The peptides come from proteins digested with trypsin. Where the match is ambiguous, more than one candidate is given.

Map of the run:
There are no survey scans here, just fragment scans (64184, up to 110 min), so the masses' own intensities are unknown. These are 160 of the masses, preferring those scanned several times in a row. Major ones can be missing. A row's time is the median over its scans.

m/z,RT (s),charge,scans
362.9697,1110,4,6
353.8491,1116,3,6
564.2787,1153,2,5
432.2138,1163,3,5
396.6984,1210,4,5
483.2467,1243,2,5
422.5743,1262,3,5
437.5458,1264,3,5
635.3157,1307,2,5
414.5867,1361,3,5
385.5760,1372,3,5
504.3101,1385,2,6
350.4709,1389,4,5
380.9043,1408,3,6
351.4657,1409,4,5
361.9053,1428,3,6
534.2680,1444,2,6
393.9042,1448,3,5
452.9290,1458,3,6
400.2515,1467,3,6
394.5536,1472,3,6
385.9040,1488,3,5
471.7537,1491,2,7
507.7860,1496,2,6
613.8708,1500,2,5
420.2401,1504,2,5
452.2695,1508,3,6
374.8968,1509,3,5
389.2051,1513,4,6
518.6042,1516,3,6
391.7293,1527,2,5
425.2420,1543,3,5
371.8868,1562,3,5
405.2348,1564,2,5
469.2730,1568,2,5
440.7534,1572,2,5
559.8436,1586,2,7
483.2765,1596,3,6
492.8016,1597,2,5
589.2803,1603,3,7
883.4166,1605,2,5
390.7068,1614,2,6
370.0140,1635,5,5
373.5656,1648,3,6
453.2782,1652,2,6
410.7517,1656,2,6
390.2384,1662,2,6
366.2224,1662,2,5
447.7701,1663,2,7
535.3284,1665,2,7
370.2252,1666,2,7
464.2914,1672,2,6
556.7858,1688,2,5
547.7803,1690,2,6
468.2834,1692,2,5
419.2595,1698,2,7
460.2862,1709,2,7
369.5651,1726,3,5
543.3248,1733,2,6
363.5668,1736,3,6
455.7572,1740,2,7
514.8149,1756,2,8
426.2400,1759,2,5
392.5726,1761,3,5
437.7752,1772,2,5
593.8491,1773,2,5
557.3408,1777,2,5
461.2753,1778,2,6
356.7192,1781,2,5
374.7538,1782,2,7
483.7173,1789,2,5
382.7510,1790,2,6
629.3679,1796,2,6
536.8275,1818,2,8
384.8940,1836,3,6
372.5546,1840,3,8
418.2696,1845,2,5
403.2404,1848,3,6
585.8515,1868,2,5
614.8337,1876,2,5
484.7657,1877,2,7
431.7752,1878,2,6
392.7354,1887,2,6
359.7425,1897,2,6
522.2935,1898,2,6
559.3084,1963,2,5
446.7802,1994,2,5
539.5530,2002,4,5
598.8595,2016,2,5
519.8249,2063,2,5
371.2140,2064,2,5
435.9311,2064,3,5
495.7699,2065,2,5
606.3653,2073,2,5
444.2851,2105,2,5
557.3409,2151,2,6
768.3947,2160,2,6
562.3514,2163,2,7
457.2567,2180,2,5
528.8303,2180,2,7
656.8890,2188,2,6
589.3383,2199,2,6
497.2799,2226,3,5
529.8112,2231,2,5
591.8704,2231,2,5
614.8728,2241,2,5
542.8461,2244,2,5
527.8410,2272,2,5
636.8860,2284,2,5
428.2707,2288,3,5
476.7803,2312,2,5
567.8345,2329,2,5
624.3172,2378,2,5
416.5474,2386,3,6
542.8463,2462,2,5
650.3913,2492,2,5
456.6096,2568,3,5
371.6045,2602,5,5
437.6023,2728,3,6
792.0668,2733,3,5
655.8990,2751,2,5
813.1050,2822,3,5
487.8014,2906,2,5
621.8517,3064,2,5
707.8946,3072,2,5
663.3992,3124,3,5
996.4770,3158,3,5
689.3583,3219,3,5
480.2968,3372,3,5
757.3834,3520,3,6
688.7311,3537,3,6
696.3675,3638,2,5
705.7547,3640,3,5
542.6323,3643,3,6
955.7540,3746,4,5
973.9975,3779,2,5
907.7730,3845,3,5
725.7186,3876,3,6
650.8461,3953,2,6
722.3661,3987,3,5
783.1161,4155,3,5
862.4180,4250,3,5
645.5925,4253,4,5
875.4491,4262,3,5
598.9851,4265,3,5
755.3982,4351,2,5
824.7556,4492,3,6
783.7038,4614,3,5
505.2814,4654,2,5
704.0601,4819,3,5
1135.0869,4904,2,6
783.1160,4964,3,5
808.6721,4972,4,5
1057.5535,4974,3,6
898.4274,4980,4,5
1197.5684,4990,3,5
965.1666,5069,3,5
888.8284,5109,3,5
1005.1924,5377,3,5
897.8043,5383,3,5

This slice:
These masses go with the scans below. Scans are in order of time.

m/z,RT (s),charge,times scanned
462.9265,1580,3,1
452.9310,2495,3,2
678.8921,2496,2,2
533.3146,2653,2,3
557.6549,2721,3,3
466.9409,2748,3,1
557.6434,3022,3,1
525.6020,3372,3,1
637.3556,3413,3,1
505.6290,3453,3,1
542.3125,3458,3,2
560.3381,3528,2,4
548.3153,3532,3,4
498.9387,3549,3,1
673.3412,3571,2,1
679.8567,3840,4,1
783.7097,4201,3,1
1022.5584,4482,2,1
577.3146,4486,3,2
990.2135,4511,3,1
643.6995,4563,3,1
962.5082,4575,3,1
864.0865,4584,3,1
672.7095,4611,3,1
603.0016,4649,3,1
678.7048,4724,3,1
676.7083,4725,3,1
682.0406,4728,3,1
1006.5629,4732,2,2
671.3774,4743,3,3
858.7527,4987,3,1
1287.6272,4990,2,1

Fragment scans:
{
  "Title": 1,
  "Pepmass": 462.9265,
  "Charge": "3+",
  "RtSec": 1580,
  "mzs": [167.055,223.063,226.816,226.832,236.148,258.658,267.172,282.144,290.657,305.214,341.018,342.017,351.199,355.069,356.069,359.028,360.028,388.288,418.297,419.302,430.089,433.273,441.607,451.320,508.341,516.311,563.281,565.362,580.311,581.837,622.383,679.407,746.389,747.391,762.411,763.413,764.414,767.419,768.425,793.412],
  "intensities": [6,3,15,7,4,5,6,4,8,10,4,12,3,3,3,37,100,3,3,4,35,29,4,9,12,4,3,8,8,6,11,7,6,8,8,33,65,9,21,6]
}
Matched peaks: intact tag (305.214); b1 (433.273); y1 (451.320); y2 (508.341); b2-CH4SO (516.311); b2-NH3 (563.281); y3 (565.362); b2 (580.311); y4 (622.383); y5 (679.407)
Proposed peptide: (+304.21)-QM(+15.99)QGGGGK(+304.21), probability 0.99

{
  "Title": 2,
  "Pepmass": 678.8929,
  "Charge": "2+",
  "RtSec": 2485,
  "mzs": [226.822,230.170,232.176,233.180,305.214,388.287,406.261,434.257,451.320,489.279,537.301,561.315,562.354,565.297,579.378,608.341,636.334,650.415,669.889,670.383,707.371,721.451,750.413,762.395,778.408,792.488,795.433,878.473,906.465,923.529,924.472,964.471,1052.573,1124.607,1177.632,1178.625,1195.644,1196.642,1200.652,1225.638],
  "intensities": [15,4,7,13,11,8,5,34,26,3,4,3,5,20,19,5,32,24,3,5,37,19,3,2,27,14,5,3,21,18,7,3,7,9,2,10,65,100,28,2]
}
Matched peaks: intact tag (305.214); a1 (406.261); b1 (434.257); y1 (451.320); a2 (537.301); y2-NH3 (562.354); b2 (565.297); y2 (579.378); a3 (608.341); b3 (636.334); y3 (650.415); precursor-H2O²⁺ (669.889); precursor-NH3²⁺ (670.383); b4 (707.371); y4 (721.451); a5 (750.413); b5 (778.408); y5 (792.488); a6 (878.473); b6 (906.465); y6 (923.529)
Proposed peptide: (+304.21)-EMAAAQK(+304.21), probability 0.99

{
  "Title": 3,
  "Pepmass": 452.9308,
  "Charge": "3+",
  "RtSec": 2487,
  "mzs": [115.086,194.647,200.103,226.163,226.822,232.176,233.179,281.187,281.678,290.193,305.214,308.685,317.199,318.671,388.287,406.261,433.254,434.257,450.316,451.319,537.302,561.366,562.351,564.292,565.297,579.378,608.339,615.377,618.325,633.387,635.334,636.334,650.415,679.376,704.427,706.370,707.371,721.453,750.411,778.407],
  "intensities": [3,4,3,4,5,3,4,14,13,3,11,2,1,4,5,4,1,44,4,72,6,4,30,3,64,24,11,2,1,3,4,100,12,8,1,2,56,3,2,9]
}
Same neutral mass as scan 2, at another charge and at about the same time. Recurring here: that scan's b2, b3, b4, b5, y1, y2, y3 and y4.
Matched peaks: AQ internal (200.103); y1²⁺ (226.163); y2-NH3²⁺ (281.678); y2²⁺ (290.193); intact tag (305.214); y3-NH3²⁺ (317.199); a1 (406.261); b1 (434.257); y1 (451.319); a2 (537.302); y2-H2O (561.366); y2-NH3 (562.351); b2 (565.297); y2 (579.378); a3 (608.339); b3-H2O (618.325); y3-NH3 (633.387); b3 (636.334); y3 (650.415); a4 (679.376); y4-NH3 (704.427); b4 (707.371); y4 (721.453); a5 (750.411); b5 (778.407)
Proposed peptide: (+304.21)-EMAAAQK(+304.21), probability 0.99

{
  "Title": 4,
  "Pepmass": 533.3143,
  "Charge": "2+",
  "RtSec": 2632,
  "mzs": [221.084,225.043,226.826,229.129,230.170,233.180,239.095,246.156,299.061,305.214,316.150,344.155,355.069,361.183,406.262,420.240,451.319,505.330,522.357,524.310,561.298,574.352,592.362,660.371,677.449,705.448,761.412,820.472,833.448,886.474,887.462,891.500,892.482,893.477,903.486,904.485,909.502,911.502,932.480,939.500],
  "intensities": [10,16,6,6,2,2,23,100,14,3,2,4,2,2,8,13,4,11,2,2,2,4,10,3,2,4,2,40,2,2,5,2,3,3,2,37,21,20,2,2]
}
Matched peaks: y2-NH3 (229.129); y2 (246.156); intact tag (305.214); SLD internal (316.150); y3-NH3 (344.155); y3 (361.183); b1 (406.262); b2 (505.330); precursor-H2O²⁺ (524.310); y5 (561.298); b3-H2O (574.352); b3 (592.362); y6 (660.371); a4 (677.449); b4 (705.448); b5 (820.472)
Proposed peptide: (+304.21)-TVSLDAR, probability 0.99

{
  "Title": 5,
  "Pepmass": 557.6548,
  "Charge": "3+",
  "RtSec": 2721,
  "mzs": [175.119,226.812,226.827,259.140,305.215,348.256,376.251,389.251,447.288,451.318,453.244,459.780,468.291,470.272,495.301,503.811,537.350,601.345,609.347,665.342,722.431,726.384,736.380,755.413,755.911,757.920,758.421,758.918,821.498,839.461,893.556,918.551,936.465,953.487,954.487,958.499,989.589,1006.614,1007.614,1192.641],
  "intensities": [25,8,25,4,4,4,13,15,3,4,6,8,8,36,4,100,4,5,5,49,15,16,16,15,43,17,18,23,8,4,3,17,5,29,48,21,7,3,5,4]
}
Matched peaks: y1 (175.119); y2-NH3 (259.140); intact tag (305.215); a1 (348.256); b1 (376.251); y4-NH3 (453.244); y8-NH3²⁺ (459.780); y8²⁺ (468.291); y4 (470.272); y9-NH3²⁺ (495.301); y9²⁺ (503.811); b9²⁺ (601.345); y5-NH3 (609.347); b4 (665.342); y6-NH3 (722.431); b5 (736.380); y7-NH3 (821.498); y8-NH3 (918.551); y9-NH3 (989.589); y9 (1006.614)
Proposed peptide: (+304.21)-ASSDAPVLRPPTR, probability 0.90

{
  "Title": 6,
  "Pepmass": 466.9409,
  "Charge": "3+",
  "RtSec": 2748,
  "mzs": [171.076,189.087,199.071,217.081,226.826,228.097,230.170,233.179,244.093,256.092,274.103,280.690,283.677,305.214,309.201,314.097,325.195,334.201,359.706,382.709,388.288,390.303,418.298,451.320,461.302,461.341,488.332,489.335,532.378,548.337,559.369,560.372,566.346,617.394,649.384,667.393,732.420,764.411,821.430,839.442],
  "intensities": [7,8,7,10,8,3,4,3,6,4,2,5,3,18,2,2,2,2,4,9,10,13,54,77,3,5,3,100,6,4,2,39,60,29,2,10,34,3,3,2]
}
Matched peaks: DT-CO internal (189.087); DT-H2O internal (199.071); DT internal (217.081); AGD internal (244.093); GDT-H2O internal (256.092); GDT internal (274.103); y2²⁺ (283.677); intact tag (305.214); y3-H2O²⁺ (325.195); y3²⁺ (334.201); y4-H2O²⁺ (382.709); a1 (390.303); b1 (418.298); y1 (451.320); a2 (461.341); b2 (489.335); a3 (532.378); y2-H2O (548.337); b3 (560.372); y2 (566.346); b4 (617.394); y3-H2O (649.384); y3 (667.393); b5 (732.420); y4-H2O (764.411); y5-H2O (821.430); y5 (839.442)
Proposed peptide: (+304.21)-LAAGDTDK(+304.21), probability 0.99

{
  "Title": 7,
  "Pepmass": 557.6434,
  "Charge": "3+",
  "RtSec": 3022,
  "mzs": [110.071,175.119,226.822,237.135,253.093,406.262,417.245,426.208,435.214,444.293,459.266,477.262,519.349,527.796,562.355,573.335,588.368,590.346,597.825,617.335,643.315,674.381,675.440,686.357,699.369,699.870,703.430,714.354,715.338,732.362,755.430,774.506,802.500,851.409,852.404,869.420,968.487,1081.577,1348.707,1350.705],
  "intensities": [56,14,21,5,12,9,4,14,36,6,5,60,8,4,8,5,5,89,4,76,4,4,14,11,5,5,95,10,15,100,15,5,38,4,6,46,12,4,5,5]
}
Matched peaks: imm H (110.071); y1 (175.119); VH internal (237.135); HN(+0.98) internal (253.093); y8-H2O²⁺ (426.208); y8²⁺ (435.214); y4 (459.266); b2 (477.262); b7²⁺ (527.796); a3 (562.355); b3 (590.346); y6 (617.335); b11²⁺ (699.369); b11²⁺ 13C (699.870); b4 (703.430); y7-H2O (714.354); y7-NH3 (715.338); y7 (732.362); a5 (774.506); b5 (802.500); y8-H2O (851.409); y8 (869.420); y9 (968.487); y10 (1081.577)
Proposed peptide: (+304.21)-GDLLVHN(+0.98)GTANVR, probability 0.99

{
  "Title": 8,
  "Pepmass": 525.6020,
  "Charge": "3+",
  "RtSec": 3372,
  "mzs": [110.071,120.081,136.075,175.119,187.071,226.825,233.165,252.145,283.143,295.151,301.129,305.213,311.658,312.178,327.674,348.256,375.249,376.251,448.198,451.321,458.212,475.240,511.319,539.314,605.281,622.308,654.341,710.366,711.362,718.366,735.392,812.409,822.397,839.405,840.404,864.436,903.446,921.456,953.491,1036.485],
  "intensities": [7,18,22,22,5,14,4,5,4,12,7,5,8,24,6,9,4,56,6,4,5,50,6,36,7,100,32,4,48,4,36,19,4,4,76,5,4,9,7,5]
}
Matched peaks: imm H (110.071); imm F (120.081); imm Y (136.075); y1 (175.119); GE internal (187.071); y2-NH3 (295.151); YH internal (301.129); intact tag (305.213); y4²⁺ (311.658); y2 (312.178); a1 (348.256); b1 (376.251); FYH internal (448.198); y3-NH3 (458.212); y3 (475.240); a2 (511.319); b2 (539.314); y4-NH3 (605.281); y4 (622.308); b3 (654.341); b4 (711.362); y5-NH3 (718.366); y5 (735.392); a5 (812.409); b5-H2O (822.397); b5 (840.404); y6 (864.436); y7-H2O (903.446); y7 (921.456); b6 (953.491); y8 (1036.485)
Proposed peptide: (+304.21)-AYDGEIFYHR, probability 0.99

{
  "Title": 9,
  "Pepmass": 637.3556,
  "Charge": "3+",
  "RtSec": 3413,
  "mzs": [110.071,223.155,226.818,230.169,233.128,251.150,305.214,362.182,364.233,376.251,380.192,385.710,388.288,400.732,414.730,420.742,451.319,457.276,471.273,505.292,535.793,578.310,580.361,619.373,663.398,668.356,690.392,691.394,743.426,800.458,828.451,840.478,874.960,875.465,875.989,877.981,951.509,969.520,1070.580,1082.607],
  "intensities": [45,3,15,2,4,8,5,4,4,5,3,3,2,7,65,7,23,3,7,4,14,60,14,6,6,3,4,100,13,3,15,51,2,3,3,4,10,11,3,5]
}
Matched peaks: imm H (110.071); IH-CO internal (223.155); IH internal (251.150); intact tag (305.214); HIE-H2O internal (362.182); IHI internal (364.233); b1 (376.251); HIE internal (380.192); b5²⁺ (414.730); y4²⁺ (420.742); y1 (451.319); b6²⁺ (471.273); b7²⁺ (535.793); b3 (578.310); y2 (580.361); a4 (663.398); b4 (691.394); y3 (743.426); a5 (800.458); b5 (828.451); y4 (840.478); y5-H2O (951.509); y5 (969.520); b7 (1070.580); y6 (1082.607)
Proposed peptide: (+304.21)-ASDIHIEPYEK(+304.21), probability 0.99

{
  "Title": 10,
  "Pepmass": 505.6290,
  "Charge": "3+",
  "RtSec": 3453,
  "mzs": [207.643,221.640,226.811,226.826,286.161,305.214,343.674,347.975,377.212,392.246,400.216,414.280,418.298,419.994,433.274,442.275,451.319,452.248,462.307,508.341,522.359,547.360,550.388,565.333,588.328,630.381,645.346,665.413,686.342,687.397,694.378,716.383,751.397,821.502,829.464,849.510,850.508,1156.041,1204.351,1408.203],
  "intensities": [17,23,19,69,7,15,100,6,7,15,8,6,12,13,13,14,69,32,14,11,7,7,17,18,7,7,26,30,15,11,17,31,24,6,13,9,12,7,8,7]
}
Matched peaks: intact tag (305.214); y1 (451.319); b1 (452.248); y2 (550.388); b2 (565.333); b3-CH4SO (630.381); y3 (665.413); b4-CH4SO (687.397); b3 (694.378); b4 (751.397); y5 (821.502)
Proposed peptide: (+304.21)-M(+15.99)LEGVDVK(+304.21), probability 0.99
Probably co-isolated: (+304.21)-HEDLAGNLWR [z=3] - y4 (588.328); y5 (645.346); b3 (686.342); y6 (716.383); y7 (829.464)

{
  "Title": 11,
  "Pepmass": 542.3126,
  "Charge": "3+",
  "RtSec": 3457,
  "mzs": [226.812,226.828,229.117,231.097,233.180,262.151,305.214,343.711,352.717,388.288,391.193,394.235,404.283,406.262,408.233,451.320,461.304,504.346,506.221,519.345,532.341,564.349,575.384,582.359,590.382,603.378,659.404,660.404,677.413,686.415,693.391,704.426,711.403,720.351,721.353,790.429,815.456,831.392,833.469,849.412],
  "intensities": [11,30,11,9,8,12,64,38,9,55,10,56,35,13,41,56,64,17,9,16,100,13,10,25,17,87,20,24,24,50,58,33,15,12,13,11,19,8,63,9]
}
Matched peaks: EV internal (229.117); TE internal (231.097); intact tag (305.214); b1 (404.283); y1 (451.320); b2 (461.304); a3 (504.346); b3 (532.341); y2-H2O (564.349); a4 (575.384); y2 (582.359); b4 (603.378); b5-H2O (686.415); y3 (693.391); b5 (704.426); b6-H2O (815.456); b6 (833.469)
Proposed peptide: (+304.21)-VGAATEVE(-18.01)MK(+304.21), probability 0.45 or (+304.21)-VGAATE(-18.01)VEMK(+304.21), probability 0.35 or (+304.21)-VGAAT(-18.01)EVEMK(+304.21), probability 0.05
The doubt is over which residue is modified.

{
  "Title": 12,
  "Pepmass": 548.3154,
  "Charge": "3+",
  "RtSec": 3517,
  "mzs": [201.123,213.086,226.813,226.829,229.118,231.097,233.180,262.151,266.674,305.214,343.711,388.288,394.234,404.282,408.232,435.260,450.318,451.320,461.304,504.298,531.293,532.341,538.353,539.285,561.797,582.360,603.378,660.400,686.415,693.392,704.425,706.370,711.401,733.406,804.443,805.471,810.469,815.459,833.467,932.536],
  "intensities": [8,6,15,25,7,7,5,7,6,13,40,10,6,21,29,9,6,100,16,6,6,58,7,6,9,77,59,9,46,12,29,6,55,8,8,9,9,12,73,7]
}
Matched peaks: EV-CO internal (201.123); TE-H2O internal (213.086); EV internal (229.118); TE internal (231.097); intact tag (305.214); b1 (404.282); y1 (451.320); b2 (461.304); b3 (532.341); y2 (582.360); b4 (603.378); b5-H2O (686.415); y3-H2O (693.392); b5 (704.425); y3 (711.401); a6 (805.471); y4 (810.469); b6-H2O (815.459); b6 (833.467); b7 (932.536)
Proposed peptide: (+304.21)-VGAATEVEMK(+304.21), probability 0.99

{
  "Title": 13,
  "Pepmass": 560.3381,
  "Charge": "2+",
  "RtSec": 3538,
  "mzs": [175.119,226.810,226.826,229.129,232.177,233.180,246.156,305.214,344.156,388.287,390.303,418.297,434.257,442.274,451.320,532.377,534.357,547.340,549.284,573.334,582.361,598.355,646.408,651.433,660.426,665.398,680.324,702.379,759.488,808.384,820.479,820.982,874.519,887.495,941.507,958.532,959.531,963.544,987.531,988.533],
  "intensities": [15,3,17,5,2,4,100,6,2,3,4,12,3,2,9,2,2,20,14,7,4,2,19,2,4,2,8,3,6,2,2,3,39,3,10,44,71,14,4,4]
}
Matched peaks: y1 (175.119); y2-NH3 (229.129); y2 (246.156); intact tag (305.214); y3-NH3 (344.156); a1 (390.303); b1 (418.297); b2 (547.340); y5 (573.334); b3 (646.408); y6 (702.379); b4 (759.488); b5 (874.519)
Proposed peptide: (+304.21)-LEVIDAR, probability 0.99

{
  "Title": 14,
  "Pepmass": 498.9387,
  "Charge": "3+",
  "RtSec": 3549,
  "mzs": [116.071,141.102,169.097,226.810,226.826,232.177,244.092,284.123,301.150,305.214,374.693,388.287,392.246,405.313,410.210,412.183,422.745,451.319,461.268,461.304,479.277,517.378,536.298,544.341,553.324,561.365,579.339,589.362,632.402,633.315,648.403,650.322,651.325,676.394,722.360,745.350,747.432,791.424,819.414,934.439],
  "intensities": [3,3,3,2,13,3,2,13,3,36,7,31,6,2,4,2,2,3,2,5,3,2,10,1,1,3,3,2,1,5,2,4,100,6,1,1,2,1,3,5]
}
Matched peaks: none
Proposed peptide: unassigned

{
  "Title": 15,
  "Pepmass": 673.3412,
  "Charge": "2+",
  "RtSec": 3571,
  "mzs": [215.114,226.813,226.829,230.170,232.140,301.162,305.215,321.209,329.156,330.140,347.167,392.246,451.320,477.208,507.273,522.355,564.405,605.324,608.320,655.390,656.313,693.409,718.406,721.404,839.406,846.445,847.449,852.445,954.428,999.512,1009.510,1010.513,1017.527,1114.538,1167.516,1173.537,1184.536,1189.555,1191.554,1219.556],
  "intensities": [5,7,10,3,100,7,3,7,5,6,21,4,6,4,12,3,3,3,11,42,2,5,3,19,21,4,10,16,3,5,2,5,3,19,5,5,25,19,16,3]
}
Matched peaks: y2-NH3 (215.114); y2 (232.140); intact tag (305.215); y3-H2O (329.156); y3-NH3 (330.140); y3 (347.167); b1 (392.246); y4-NH3 (477.208); b2 (507.273); b3 (608.320); a4 (693.409); b4 (721.404); y7 (839.406); b5 (852.445); y8 (954.428); b6 (999.512); b7 (1114.538)
Proposed peptide: (+304.21)-SDTLMFN(+0.98)GR, probability 0.99

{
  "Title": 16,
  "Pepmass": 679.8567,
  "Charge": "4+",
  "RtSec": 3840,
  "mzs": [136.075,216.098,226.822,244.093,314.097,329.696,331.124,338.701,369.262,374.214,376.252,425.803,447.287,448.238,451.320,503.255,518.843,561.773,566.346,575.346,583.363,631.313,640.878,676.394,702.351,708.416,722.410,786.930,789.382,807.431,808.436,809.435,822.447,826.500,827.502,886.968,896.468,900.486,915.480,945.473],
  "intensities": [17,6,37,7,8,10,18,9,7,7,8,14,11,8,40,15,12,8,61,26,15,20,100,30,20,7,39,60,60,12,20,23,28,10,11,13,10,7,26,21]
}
Matched peaks: imm Y (136.075); b1²⁺ (369.262); y3 (374.214); b2²⁺ (425.803); y4 (503.255); b3²⁺ (518.843); b4²⁺ (583.363); y5 (631.313); y6 (702.351); y7 (789.382); y9 (945.473)
Proposed peptide: (+304.21)-K(+304.21)IWENYEAEGVSAQEQAR, probability 0.99
Probably co-isolated: (+304.21)-AAQTMSQDAFIDK(+304.21) [z=3] - b2 (447.287); y1 (451.320); y2 (566.346); b3 (575.346); b4 (676.394); b5 (807.431); y4 (826.500)

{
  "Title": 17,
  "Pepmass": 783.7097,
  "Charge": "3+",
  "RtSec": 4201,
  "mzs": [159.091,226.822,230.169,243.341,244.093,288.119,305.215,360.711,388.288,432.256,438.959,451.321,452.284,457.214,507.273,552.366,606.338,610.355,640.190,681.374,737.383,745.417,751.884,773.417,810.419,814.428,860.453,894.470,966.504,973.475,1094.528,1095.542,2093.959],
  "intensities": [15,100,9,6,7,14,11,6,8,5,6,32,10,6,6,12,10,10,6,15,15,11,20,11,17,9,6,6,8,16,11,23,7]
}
Matched peaks: imm W (159.091); intact tag (305.215); y1 (451.321); b3 (610.355); y3 (681.374); a4 (745.417); b4 (773.417); y4 (810.419); b5 (860.453); y5 (973.475)
Proposed peptide: (+304.21)-TGFYSSENWYEDDK(+304.21), probability 0.99

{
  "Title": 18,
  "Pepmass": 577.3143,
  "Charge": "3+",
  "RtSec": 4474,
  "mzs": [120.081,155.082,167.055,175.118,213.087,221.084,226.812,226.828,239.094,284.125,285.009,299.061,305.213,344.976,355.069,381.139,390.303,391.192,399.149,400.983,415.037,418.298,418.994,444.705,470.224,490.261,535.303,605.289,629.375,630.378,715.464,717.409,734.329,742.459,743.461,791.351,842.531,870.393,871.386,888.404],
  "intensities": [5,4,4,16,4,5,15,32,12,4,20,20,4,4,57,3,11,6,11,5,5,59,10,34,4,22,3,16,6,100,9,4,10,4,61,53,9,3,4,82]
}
Matched peaks: PG internal (155.082); y1 (175.118); PD internal (213.087); PGE internal (284.125); intact tag (305.213); a1 (390.303); y3 (391.192); PGED internal (399.149); b1 (418.298); y8²⁺ (444.705); y4 (490.261); y5 (605.289); b3 (630.378); a4 (715.464); y6 (734.329); b4 (743.461); y7 (791.351); b5 (842.531); y8-H2O (870.393); y8-NH3 (871.386); y8 (888.404)
Proposed peptide: (+304.21)-LPDLVPGEDVTDR, probability 0.99

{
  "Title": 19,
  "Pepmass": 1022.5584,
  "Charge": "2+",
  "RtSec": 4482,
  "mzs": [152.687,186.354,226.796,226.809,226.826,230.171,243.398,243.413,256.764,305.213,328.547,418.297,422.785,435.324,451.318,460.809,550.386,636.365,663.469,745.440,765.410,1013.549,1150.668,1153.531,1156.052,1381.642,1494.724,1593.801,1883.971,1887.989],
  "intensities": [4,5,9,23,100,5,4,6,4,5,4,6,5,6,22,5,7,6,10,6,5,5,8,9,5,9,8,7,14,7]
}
Matched peaks: intact tag (305.213); b1 (418.297); y1 (451.318); y2 (550.386); b2 (636.365); y3 (663.469); b3 (765.410); precursor-H2O²⁺ (1013.549); y8 (1150.668); b7 (1153.531); b9 (1381.642); b10 (1494.724); b11 (1593.801)
Proposed peptide: (+304.21)-IW(+31.99)EEGSDEVLVK(+304.21), probability 0.90

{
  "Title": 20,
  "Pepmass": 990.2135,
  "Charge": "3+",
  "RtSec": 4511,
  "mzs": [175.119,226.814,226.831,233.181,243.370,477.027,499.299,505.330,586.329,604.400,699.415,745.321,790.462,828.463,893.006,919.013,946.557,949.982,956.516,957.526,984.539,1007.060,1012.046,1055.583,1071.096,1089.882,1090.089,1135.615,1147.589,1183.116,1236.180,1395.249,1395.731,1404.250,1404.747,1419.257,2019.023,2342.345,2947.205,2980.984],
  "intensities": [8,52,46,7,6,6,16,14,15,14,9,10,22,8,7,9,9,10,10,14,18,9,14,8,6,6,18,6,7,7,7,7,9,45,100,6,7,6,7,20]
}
Matched peaks: y1 (175.119); y4 (499.299); b2 (505.330); y5 (586.329); b3 (604.400); y6 (699.415); b5 (790.462); y7 (828.463); b12²⁺ (893.006); y13²⁺ (919.013); b7 (946.557); y8 (956.516); b13²⁺ (957.526); precursor-NH3³⁺ (984.539); b14²⁺ (1007.060); y15²⁺ (1012.046); y9 (1055.583); b15²⁺ (1071.096); y17²⁺ (1090.089); b16²⁺ (1135.615); y19²⁺ (1183.116)
Proposed peptide: (+304.21)-TVVADGVGQ(+0.98)GYK(+304.21)EVQEISPNLR, probability 0.95

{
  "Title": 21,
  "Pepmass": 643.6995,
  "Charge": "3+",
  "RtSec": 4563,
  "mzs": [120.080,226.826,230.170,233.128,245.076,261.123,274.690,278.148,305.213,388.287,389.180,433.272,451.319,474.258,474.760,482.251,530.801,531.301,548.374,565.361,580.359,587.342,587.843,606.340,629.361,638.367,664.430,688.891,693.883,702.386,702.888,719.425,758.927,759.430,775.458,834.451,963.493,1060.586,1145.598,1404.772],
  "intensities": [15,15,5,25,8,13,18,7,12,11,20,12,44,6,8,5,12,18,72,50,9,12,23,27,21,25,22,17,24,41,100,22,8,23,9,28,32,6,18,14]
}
Matched peaks: imm F (120.080); y2²⁺ (274.690); intact tag (305.213); y1 (451.319); y2 (548.374); b3 (606.340); b4 (719.425); b5 (834.451); b6 (963.493); b8-H2O (1145.598)
Proposed peptide: (+304.21)-EATIDELSFAPK(+304.21), probability 0.99

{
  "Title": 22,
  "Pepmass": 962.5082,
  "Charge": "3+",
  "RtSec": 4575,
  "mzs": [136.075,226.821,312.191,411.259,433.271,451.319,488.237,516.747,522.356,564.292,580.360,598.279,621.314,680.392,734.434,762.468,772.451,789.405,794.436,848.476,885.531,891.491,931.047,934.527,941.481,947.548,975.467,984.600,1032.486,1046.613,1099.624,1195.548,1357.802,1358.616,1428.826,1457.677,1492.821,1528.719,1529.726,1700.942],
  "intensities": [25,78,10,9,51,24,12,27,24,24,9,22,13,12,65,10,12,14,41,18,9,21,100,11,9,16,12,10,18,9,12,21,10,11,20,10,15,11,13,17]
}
Matched peaks: imm Y (136.075); PTL internal (312.191); PTLV internal (411.259); y1 (451.319); y2 (522.356); b3 (564.292); b4 (621.314); y4 (734.434); b6 (789.405); y5 (848.476); y6 (947.548); b8 (975.467); b9 (1032.486); y7 (1046.613); b10 (1195.548); y10 (1357.802); b11 (1358.616); y11 (1428.826); b12 (1457.677); b13 (1528.719); b13 13C (1529.726)
Proposed peptide: (+304.21)-GSN(+0.98)GPAGEGYYVAPTLVVNPDAK(+304.21), probability 0.95

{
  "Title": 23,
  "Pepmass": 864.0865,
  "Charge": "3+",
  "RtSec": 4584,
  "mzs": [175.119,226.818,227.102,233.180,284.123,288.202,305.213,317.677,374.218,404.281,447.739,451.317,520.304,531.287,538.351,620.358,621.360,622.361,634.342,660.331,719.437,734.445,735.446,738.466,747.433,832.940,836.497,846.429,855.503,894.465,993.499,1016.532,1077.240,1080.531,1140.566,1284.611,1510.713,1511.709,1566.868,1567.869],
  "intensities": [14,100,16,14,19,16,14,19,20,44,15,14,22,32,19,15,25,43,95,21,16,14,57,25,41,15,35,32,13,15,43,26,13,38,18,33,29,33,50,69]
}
Matched peaks: y1 (175.119); ADP internal (284.123); y2 (288.202); intact tag (305.213); b2 (520.304); y5 (531.287); b3 (634.342); y6 (660.331); a4 (719.437); b4 (747.433); y8 (846.429); b5 (894.465); y9 (993.499); b7-CH4SO (1016.532); b7 (1080.531); y10 (1140.566); y12 (1284.611); y14 (1510.713); y14 13C (1511.709)
Proposed peptide: (+304.21)-TNNLM(+15.99)ADPEGSFFSVEGGEIR, probability 0.99

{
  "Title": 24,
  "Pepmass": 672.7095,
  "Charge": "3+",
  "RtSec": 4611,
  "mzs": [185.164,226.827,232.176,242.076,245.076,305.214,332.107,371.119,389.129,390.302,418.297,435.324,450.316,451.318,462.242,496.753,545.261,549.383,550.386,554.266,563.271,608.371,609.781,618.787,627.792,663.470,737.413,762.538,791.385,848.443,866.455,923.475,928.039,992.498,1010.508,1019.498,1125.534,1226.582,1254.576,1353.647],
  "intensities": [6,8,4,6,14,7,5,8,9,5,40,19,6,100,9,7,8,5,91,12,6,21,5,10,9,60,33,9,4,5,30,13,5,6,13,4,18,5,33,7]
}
Against scan 19, this peptide measures about 28.00 Da lighter. The peaks in common include scan 19's b1, y1, y2 and y3. Moved by the same mass: that scan's b2 to 608.371, b3 to 737.413, b7 to 1125.534, b9 to 1353.647.
Matched peaks: DE internal (245.076); intact tag (305.214); SDE internal (332.107); EGSD internal (389.129); a1 (390.302); b1 (418.297); y1 (451.318); y2 (550.386); b2 (608.371); y3 (663.470); b3 (737.413); y4 (762.538); b4-H2O (848.443); b4 (866.455); b5 (923.475); b6-H2O (992.498); b6 (1010.508); b7 (1125.534); a8 (1226.582); b8 (1254.576); b9 (1353.647)
Proposed peptide: (+304.21)-IW(+3.99)EEGSDEVLVK(+304.21), probability 0.90

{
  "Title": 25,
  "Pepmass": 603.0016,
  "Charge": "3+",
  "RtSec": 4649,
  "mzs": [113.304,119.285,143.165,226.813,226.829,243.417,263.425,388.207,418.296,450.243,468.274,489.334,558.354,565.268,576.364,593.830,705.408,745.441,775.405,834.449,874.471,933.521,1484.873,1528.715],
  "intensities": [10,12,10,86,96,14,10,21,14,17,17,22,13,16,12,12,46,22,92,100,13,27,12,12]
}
Matched peaks: y6²⁺ (388.207); b1 (418.296); y3 (450.243); b2 (489.334); b3-H2O (558.354); y4 (565.268); b3 (576.364); b4 (705.408); y6 (775.405); b5 (834.449); y7 (874.471); b6 (933.521)
Proposed peptide: (+304.21)-IASQ(+0.98)EVVPLDQFR, probability 0.99

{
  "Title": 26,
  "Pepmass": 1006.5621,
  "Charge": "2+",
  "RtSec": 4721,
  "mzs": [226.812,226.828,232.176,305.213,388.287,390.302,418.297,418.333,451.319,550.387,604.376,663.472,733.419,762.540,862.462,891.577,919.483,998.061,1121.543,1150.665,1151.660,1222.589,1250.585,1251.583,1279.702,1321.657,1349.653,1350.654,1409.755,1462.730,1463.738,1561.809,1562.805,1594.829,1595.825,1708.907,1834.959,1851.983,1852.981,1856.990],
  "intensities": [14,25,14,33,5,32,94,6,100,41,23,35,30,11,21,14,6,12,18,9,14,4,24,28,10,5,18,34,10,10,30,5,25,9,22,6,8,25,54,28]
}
Against scan 24, the neutral mass is about 4.00 Da lighter. Recurring here: that scan's b1, y1, y2, y3 and y4. Moved by the same mass: scan 24's b2 to 604.376, b3 to 733.419, b4 to 862.462, b5 to 919.483, b7 to 1121.543.
Matched peaks: intact tag (305.213); a1 (390.302); b1 (418.297); y1 (451.319); y2 (550.387); b2 (604.376); y3 (663.472); b3 (733.419); y4 (762.540); b4 (862.462); y5 (891.577); b5 (919.483); b7 (1121.543); y8 (1150.665); a8 (1222.589); b8 (1250.585); b8 13C (1251.583); y9 (1279.702); a9 (1321.657); b9 (1349.653); b10 (1462.730); b11 (1561.809); y11 (1594.829)
Proposed peptide: (+304.21)-IWEEGSDEVLVK(+304.21), probability 0.99

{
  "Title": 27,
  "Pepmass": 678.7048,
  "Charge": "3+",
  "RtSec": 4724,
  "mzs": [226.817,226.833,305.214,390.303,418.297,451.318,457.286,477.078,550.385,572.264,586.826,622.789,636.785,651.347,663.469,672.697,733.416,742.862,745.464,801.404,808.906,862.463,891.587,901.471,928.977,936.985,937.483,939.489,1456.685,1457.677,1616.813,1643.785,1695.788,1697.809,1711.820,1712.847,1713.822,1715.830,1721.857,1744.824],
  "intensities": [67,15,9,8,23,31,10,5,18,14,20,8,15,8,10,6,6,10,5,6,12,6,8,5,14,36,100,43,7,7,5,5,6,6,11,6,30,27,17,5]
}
Against scan 26, this peptide measures about 21.98 Da heavier. The peaks in common include scan 26's b1, b3, b4, y1, y2, y3 and y5. Moved by the same mass: scan 26's y11 to 1616.813.
Matched peaks: intact tag (305.214); a1 (390.303); b1 (418.297); y1 (451.318); y2 (550.385); y8²⁺ (586.826); y9²⁺ (651.347); y3 (663.469); precursor-H2O³⁺ (672.697); b3 (733.416); y11²⁺ (808.906); b4 (862.463); y5 (891.587); b5-H2O (901.471); y11 (1616.813)
Proposed peptide: (+304.21)-IWEEGSDEVLVK(+304.21), carrying a sodium ion in place of a proton (+21.982 Da) at an undetermined site, probability 0.90

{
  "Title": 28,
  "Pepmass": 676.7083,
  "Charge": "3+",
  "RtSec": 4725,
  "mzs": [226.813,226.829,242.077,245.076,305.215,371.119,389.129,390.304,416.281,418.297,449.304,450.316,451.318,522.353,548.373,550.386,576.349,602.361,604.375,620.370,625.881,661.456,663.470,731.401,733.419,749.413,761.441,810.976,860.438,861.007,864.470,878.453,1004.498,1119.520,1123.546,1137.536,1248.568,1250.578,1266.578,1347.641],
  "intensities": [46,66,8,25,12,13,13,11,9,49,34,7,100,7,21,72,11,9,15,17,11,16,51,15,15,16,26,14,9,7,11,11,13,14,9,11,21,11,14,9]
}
Against scan 26, this peptide measures about 15.99 Da heavier. Recurring here: that scan's b1, y1, y2 and y3. Moved by the same mass: scan 26's b2 to 620.370, b3 to 749.413, b4 to 878.453, b7 to 1137.536, b8 to 1266.578.
Matched peaks: DE internal (245.076); intact tag (305.215); EGSD internal (389.129); a1 (390.304); b1 (418.297); y1 (451.318); y2 (550.386); b2-H2O (602.361); b2 (620.370); y3 (663.470); b3-H2O (731.401); b3 (749.413); b4-H2O (860.438); b4 (878.453); b6-H2O (1004.498); b7-H2O (1119.520); b7 (1137.536); b8-H2O (1248.568); b8 (1266.578); b9-H2O (1347.641)
Proposed peptide: (+304.21)-IW(+15.99)EEGSDEVLVK(+304.21), probability 0.75

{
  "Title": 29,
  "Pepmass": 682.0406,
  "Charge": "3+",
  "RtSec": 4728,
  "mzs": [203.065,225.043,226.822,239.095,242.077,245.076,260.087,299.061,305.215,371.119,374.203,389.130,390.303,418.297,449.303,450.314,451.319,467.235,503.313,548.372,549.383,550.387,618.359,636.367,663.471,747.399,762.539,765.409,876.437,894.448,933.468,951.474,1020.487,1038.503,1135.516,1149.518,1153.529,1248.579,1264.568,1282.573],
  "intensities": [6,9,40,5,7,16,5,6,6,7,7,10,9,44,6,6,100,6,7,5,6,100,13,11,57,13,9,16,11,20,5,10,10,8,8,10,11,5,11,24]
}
The same neutral mass as scan 19, at another charge, but 4 min later. Shared peaks include that scan's b1, b2, b3, b7, y1, y2 and y3.
Matched peaks: SD internal (203.065); GSD-H2O internal (242.077); DE internal (245.076); GSD internal (260.087); intact tag (305.215); EGSD internal (389.130); a1 (390.303); b1 (418.297); y1 (451.319); y2 (550.387); b2-H2O (618.359); b2 (636.367); y3 (663.471); b3-H2O (747.399); y4 (762.539); b3 (765.409); b4-H2O (876.437); b4 (894.448); b5-H2O (933.468); b5 (951.474); b6-H2O (1020.487); b6 (1038.503); b7-H2O (1135.516); b7 (1153.529); b8-H2O (1264.568); b8 (1282.573)
Proposed peptide: (+304.21)-IW(+31.99)EEGSDEVLVK(+304.21), probability 0.90

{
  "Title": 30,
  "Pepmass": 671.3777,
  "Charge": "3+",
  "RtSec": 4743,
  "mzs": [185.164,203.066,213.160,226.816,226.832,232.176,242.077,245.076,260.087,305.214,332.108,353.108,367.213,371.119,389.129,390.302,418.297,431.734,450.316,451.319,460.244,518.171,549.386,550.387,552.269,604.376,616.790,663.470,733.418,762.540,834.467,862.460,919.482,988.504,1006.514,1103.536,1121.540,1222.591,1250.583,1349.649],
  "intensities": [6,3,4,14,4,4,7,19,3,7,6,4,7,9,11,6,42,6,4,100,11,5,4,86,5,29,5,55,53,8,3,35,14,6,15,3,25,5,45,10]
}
The same neutral mass as scan 26, in a different charge state and at about the same time. Shared peaks include scan 26's b5, b7, b8, b9, y1, y2, y3 and y4.
Matched peaks: VL-CO internal (185.164); SD internal (203.066); VL internal (213.160); GSD-H2O internal (242.077); DE internal (245.076); GSD internal (260.087); intact tag (305.214); SDE internal (332.108); EGSD internal (389.129); a1 (390.302); b1 (418.297); y1 (451.319); y2 (550.387); b2 (604.376); y3 (663.470); b3 (733.418); y4 (762.540); a4 (834.467); b4 (862.460); b5 (919.482); b6-H2O (988.504); b6 (1006.514); b7-H2O (1103.536); b7 (1121.540); a8 (1222.591); b8 (1250.583); b9 (1349.649)
Proposed peptide: (+304.21)-IWEEGSDEVLVK(+304.21), probability 0.99

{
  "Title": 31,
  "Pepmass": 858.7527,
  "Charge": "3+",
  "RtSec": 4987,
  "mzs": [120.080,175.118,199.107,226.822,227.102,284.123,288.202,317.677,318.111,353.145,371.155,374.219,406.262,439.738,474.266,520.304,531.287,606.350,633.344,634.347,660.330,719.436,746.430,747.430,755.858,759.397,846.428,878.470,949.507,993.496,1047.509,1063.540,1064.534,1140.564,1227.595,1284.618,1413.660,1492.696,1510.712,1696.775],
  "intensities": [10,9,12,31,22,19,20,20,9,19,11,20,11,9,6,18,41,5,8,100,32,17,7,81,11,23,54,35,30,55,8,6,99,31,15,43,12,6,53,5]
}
Against scan 23, this peptide measures about 16.00 Da lighter. The peaks in common include that scan's y2, y5, y6, y8, y9, y10, y12 and y14. Shifted by that mass: that scan's b5 to 878.470, b7 to 1064.534.
Matched peaks: imm F (120.080); y1 (175.118); PE-CO internal (199.107); PE internal (227.102); ADP internal (284.123); y2 (288.202); MAD internal (318.111); PEGS internal (371.155); b1 (406.262); y4 (474.266); b2 (520.304); y5 (531.287); a3 (606.350); b3 (634.347); y6 (660.330); a4 (719.436); b4 (747.430); y14²⁺ (755.858); y7 (759.397); y8 (846.428); b5 (878.470); b6 (949.507); y9 (993.496); b7-NH3 (1047.509); b7 (1064.534); y10 (1140.564); y11 (1227.595); y12 (1284.618); y13 (1413.660); y14-H2O (1492.696); y14 (1510.712); y16 (1696.775)
Proposed peptide: (+304.21)-TNNLMADPEGSFFSVEGGEIR, probability 0.99

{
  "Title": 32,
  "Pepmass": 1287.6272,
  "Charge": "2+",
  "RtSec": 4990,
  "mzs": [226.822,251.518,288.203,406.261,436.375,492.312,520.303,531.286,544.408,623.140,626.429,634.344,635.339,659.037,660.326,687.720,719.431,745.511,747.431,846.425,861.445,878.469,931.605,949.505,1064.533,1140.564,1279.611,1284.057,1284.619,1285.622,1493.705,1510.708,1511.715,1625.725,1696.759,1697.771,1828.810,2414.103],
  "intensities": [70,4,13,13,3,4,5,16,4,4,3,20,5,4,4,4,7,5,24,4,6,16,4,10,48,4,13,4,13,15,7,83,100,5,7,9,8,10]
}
The same neutral mass as scan 31, in a different charge state and at about the same time. Shared peaks include scan 31's y2, y5, y6, y8, y10, y12, y14 and y16.
Matched peaks: y2 (288.203); b1 (406.261); a2 (492.312); b2 (520.303); y5 (531.286); b3 (634.344); y6 (660.326); a4 (719.431); b4 (747.431); y8 (846.425); b5-NH3 (861.445); b5 (878.469); b6 (949.505); b7 (1064.533); y10 (1140.564); y12 (1284.619); y12 13C (1285.622); y14 (1510.708); y14 13C (1511.715); y15 (1625.725); y16 (1696.759); y16 13C (1697.771)
Proposed peptide: (+304.21)-TNNLMADPEGSFFSVEGGEIR, probability 0.99

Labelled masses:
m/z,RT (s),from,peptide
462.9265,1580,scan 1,(+304.21)-QM(+15.99)QGGGGK(+304.21)
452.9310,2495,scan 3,(+304.21)-EMAAAQK(+304.21)
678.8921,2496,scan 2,(+304.21)-EMAAAQK(+304.21)
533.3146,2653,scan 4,(+304.21)-TVSLDAR
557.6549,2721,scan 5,(+304.21)-ASSDAPVLRPPTR
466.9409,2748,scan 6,(+304.21)-LAAGDTDK(+304.21)
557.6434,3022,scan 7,(+304.21)-GDLLVHN(+0.98)GTANVR
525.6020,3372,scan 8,(+304.21)-AYDGEIFYHR
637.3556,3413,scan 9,(+304.21)-ASDIHIEPYEK(+304.21)
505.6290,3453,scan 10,(+304.21)-M(+15.99)LEGVDVK(+304.21)
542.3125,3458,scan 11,(+304.21)-VGAATEVE(-18.01)MK(+304.21) (site uncertain)
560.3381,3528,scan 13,(+304.21)-LEVIDAR
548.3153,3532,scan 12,(+304.21)-VGAATEVEMK(+304.21)
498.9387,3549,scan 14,not assigned
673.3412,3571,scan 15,(+304.21)-SDTLMFN(+0.98)GR
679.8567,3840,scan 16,(+304.21)-K(+304.21)IWENYEAEGVSAQEQAR
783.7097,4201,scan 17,(+304.21)-TGFYSSENWYEDDK(+304.21)
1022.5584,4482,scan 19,(+304.21)-IW(+31.99)EEGSDEVLVK(+304.21)
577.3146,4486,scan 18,(+304.21)-LPDLVPGEDVTDR
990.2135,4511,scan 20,(+304.21)-TVVADGVGQ(+0.98)GYK(+304.21)EVQEISPNLR
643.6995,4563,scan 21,(+304.21)-EATIDELSFAPK(+304.21)
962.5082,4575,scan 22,(+304.21)-GSN(+0.98)GPAGEGYYVAPTLVVNPDAK(+304.21)
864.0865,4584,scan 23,(+304.21)-TNNLM(+15.99)ADPEGSFFSVEGGEIR
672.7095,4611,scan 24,(+304.21)-IW(+3.99)EEGSDEVLVK(+304.21)
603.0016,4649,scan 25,(+304.21)-IASQ(+0.98)EVVPLDQFR
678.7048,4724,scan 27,"(+304.21)-IWEEGSDEVLVK(+304.21) plus a sodium ion in place of a proton (+21.982 Da), site not determined"
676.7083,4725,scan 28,(+304.21)-IW(+15.99)EEGSDEVLVK(+304.21) (uncertain)
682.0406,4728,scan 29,(+304.21)-IW(+31.99)EEGSDEVLVK(+304.21)
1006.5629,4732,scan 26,(+304.21)-IWEEGSDEVLVK(+304.21)
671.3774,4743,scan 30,(+304.21)-IWEEGSDEVLVK(+304.21)
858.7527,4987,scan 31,(+304.21)-TNNLMADPEGSFFSVEGGEIR
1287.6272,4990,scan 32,(+304.21)-TNNLMADPEGSFFSVEGGEIR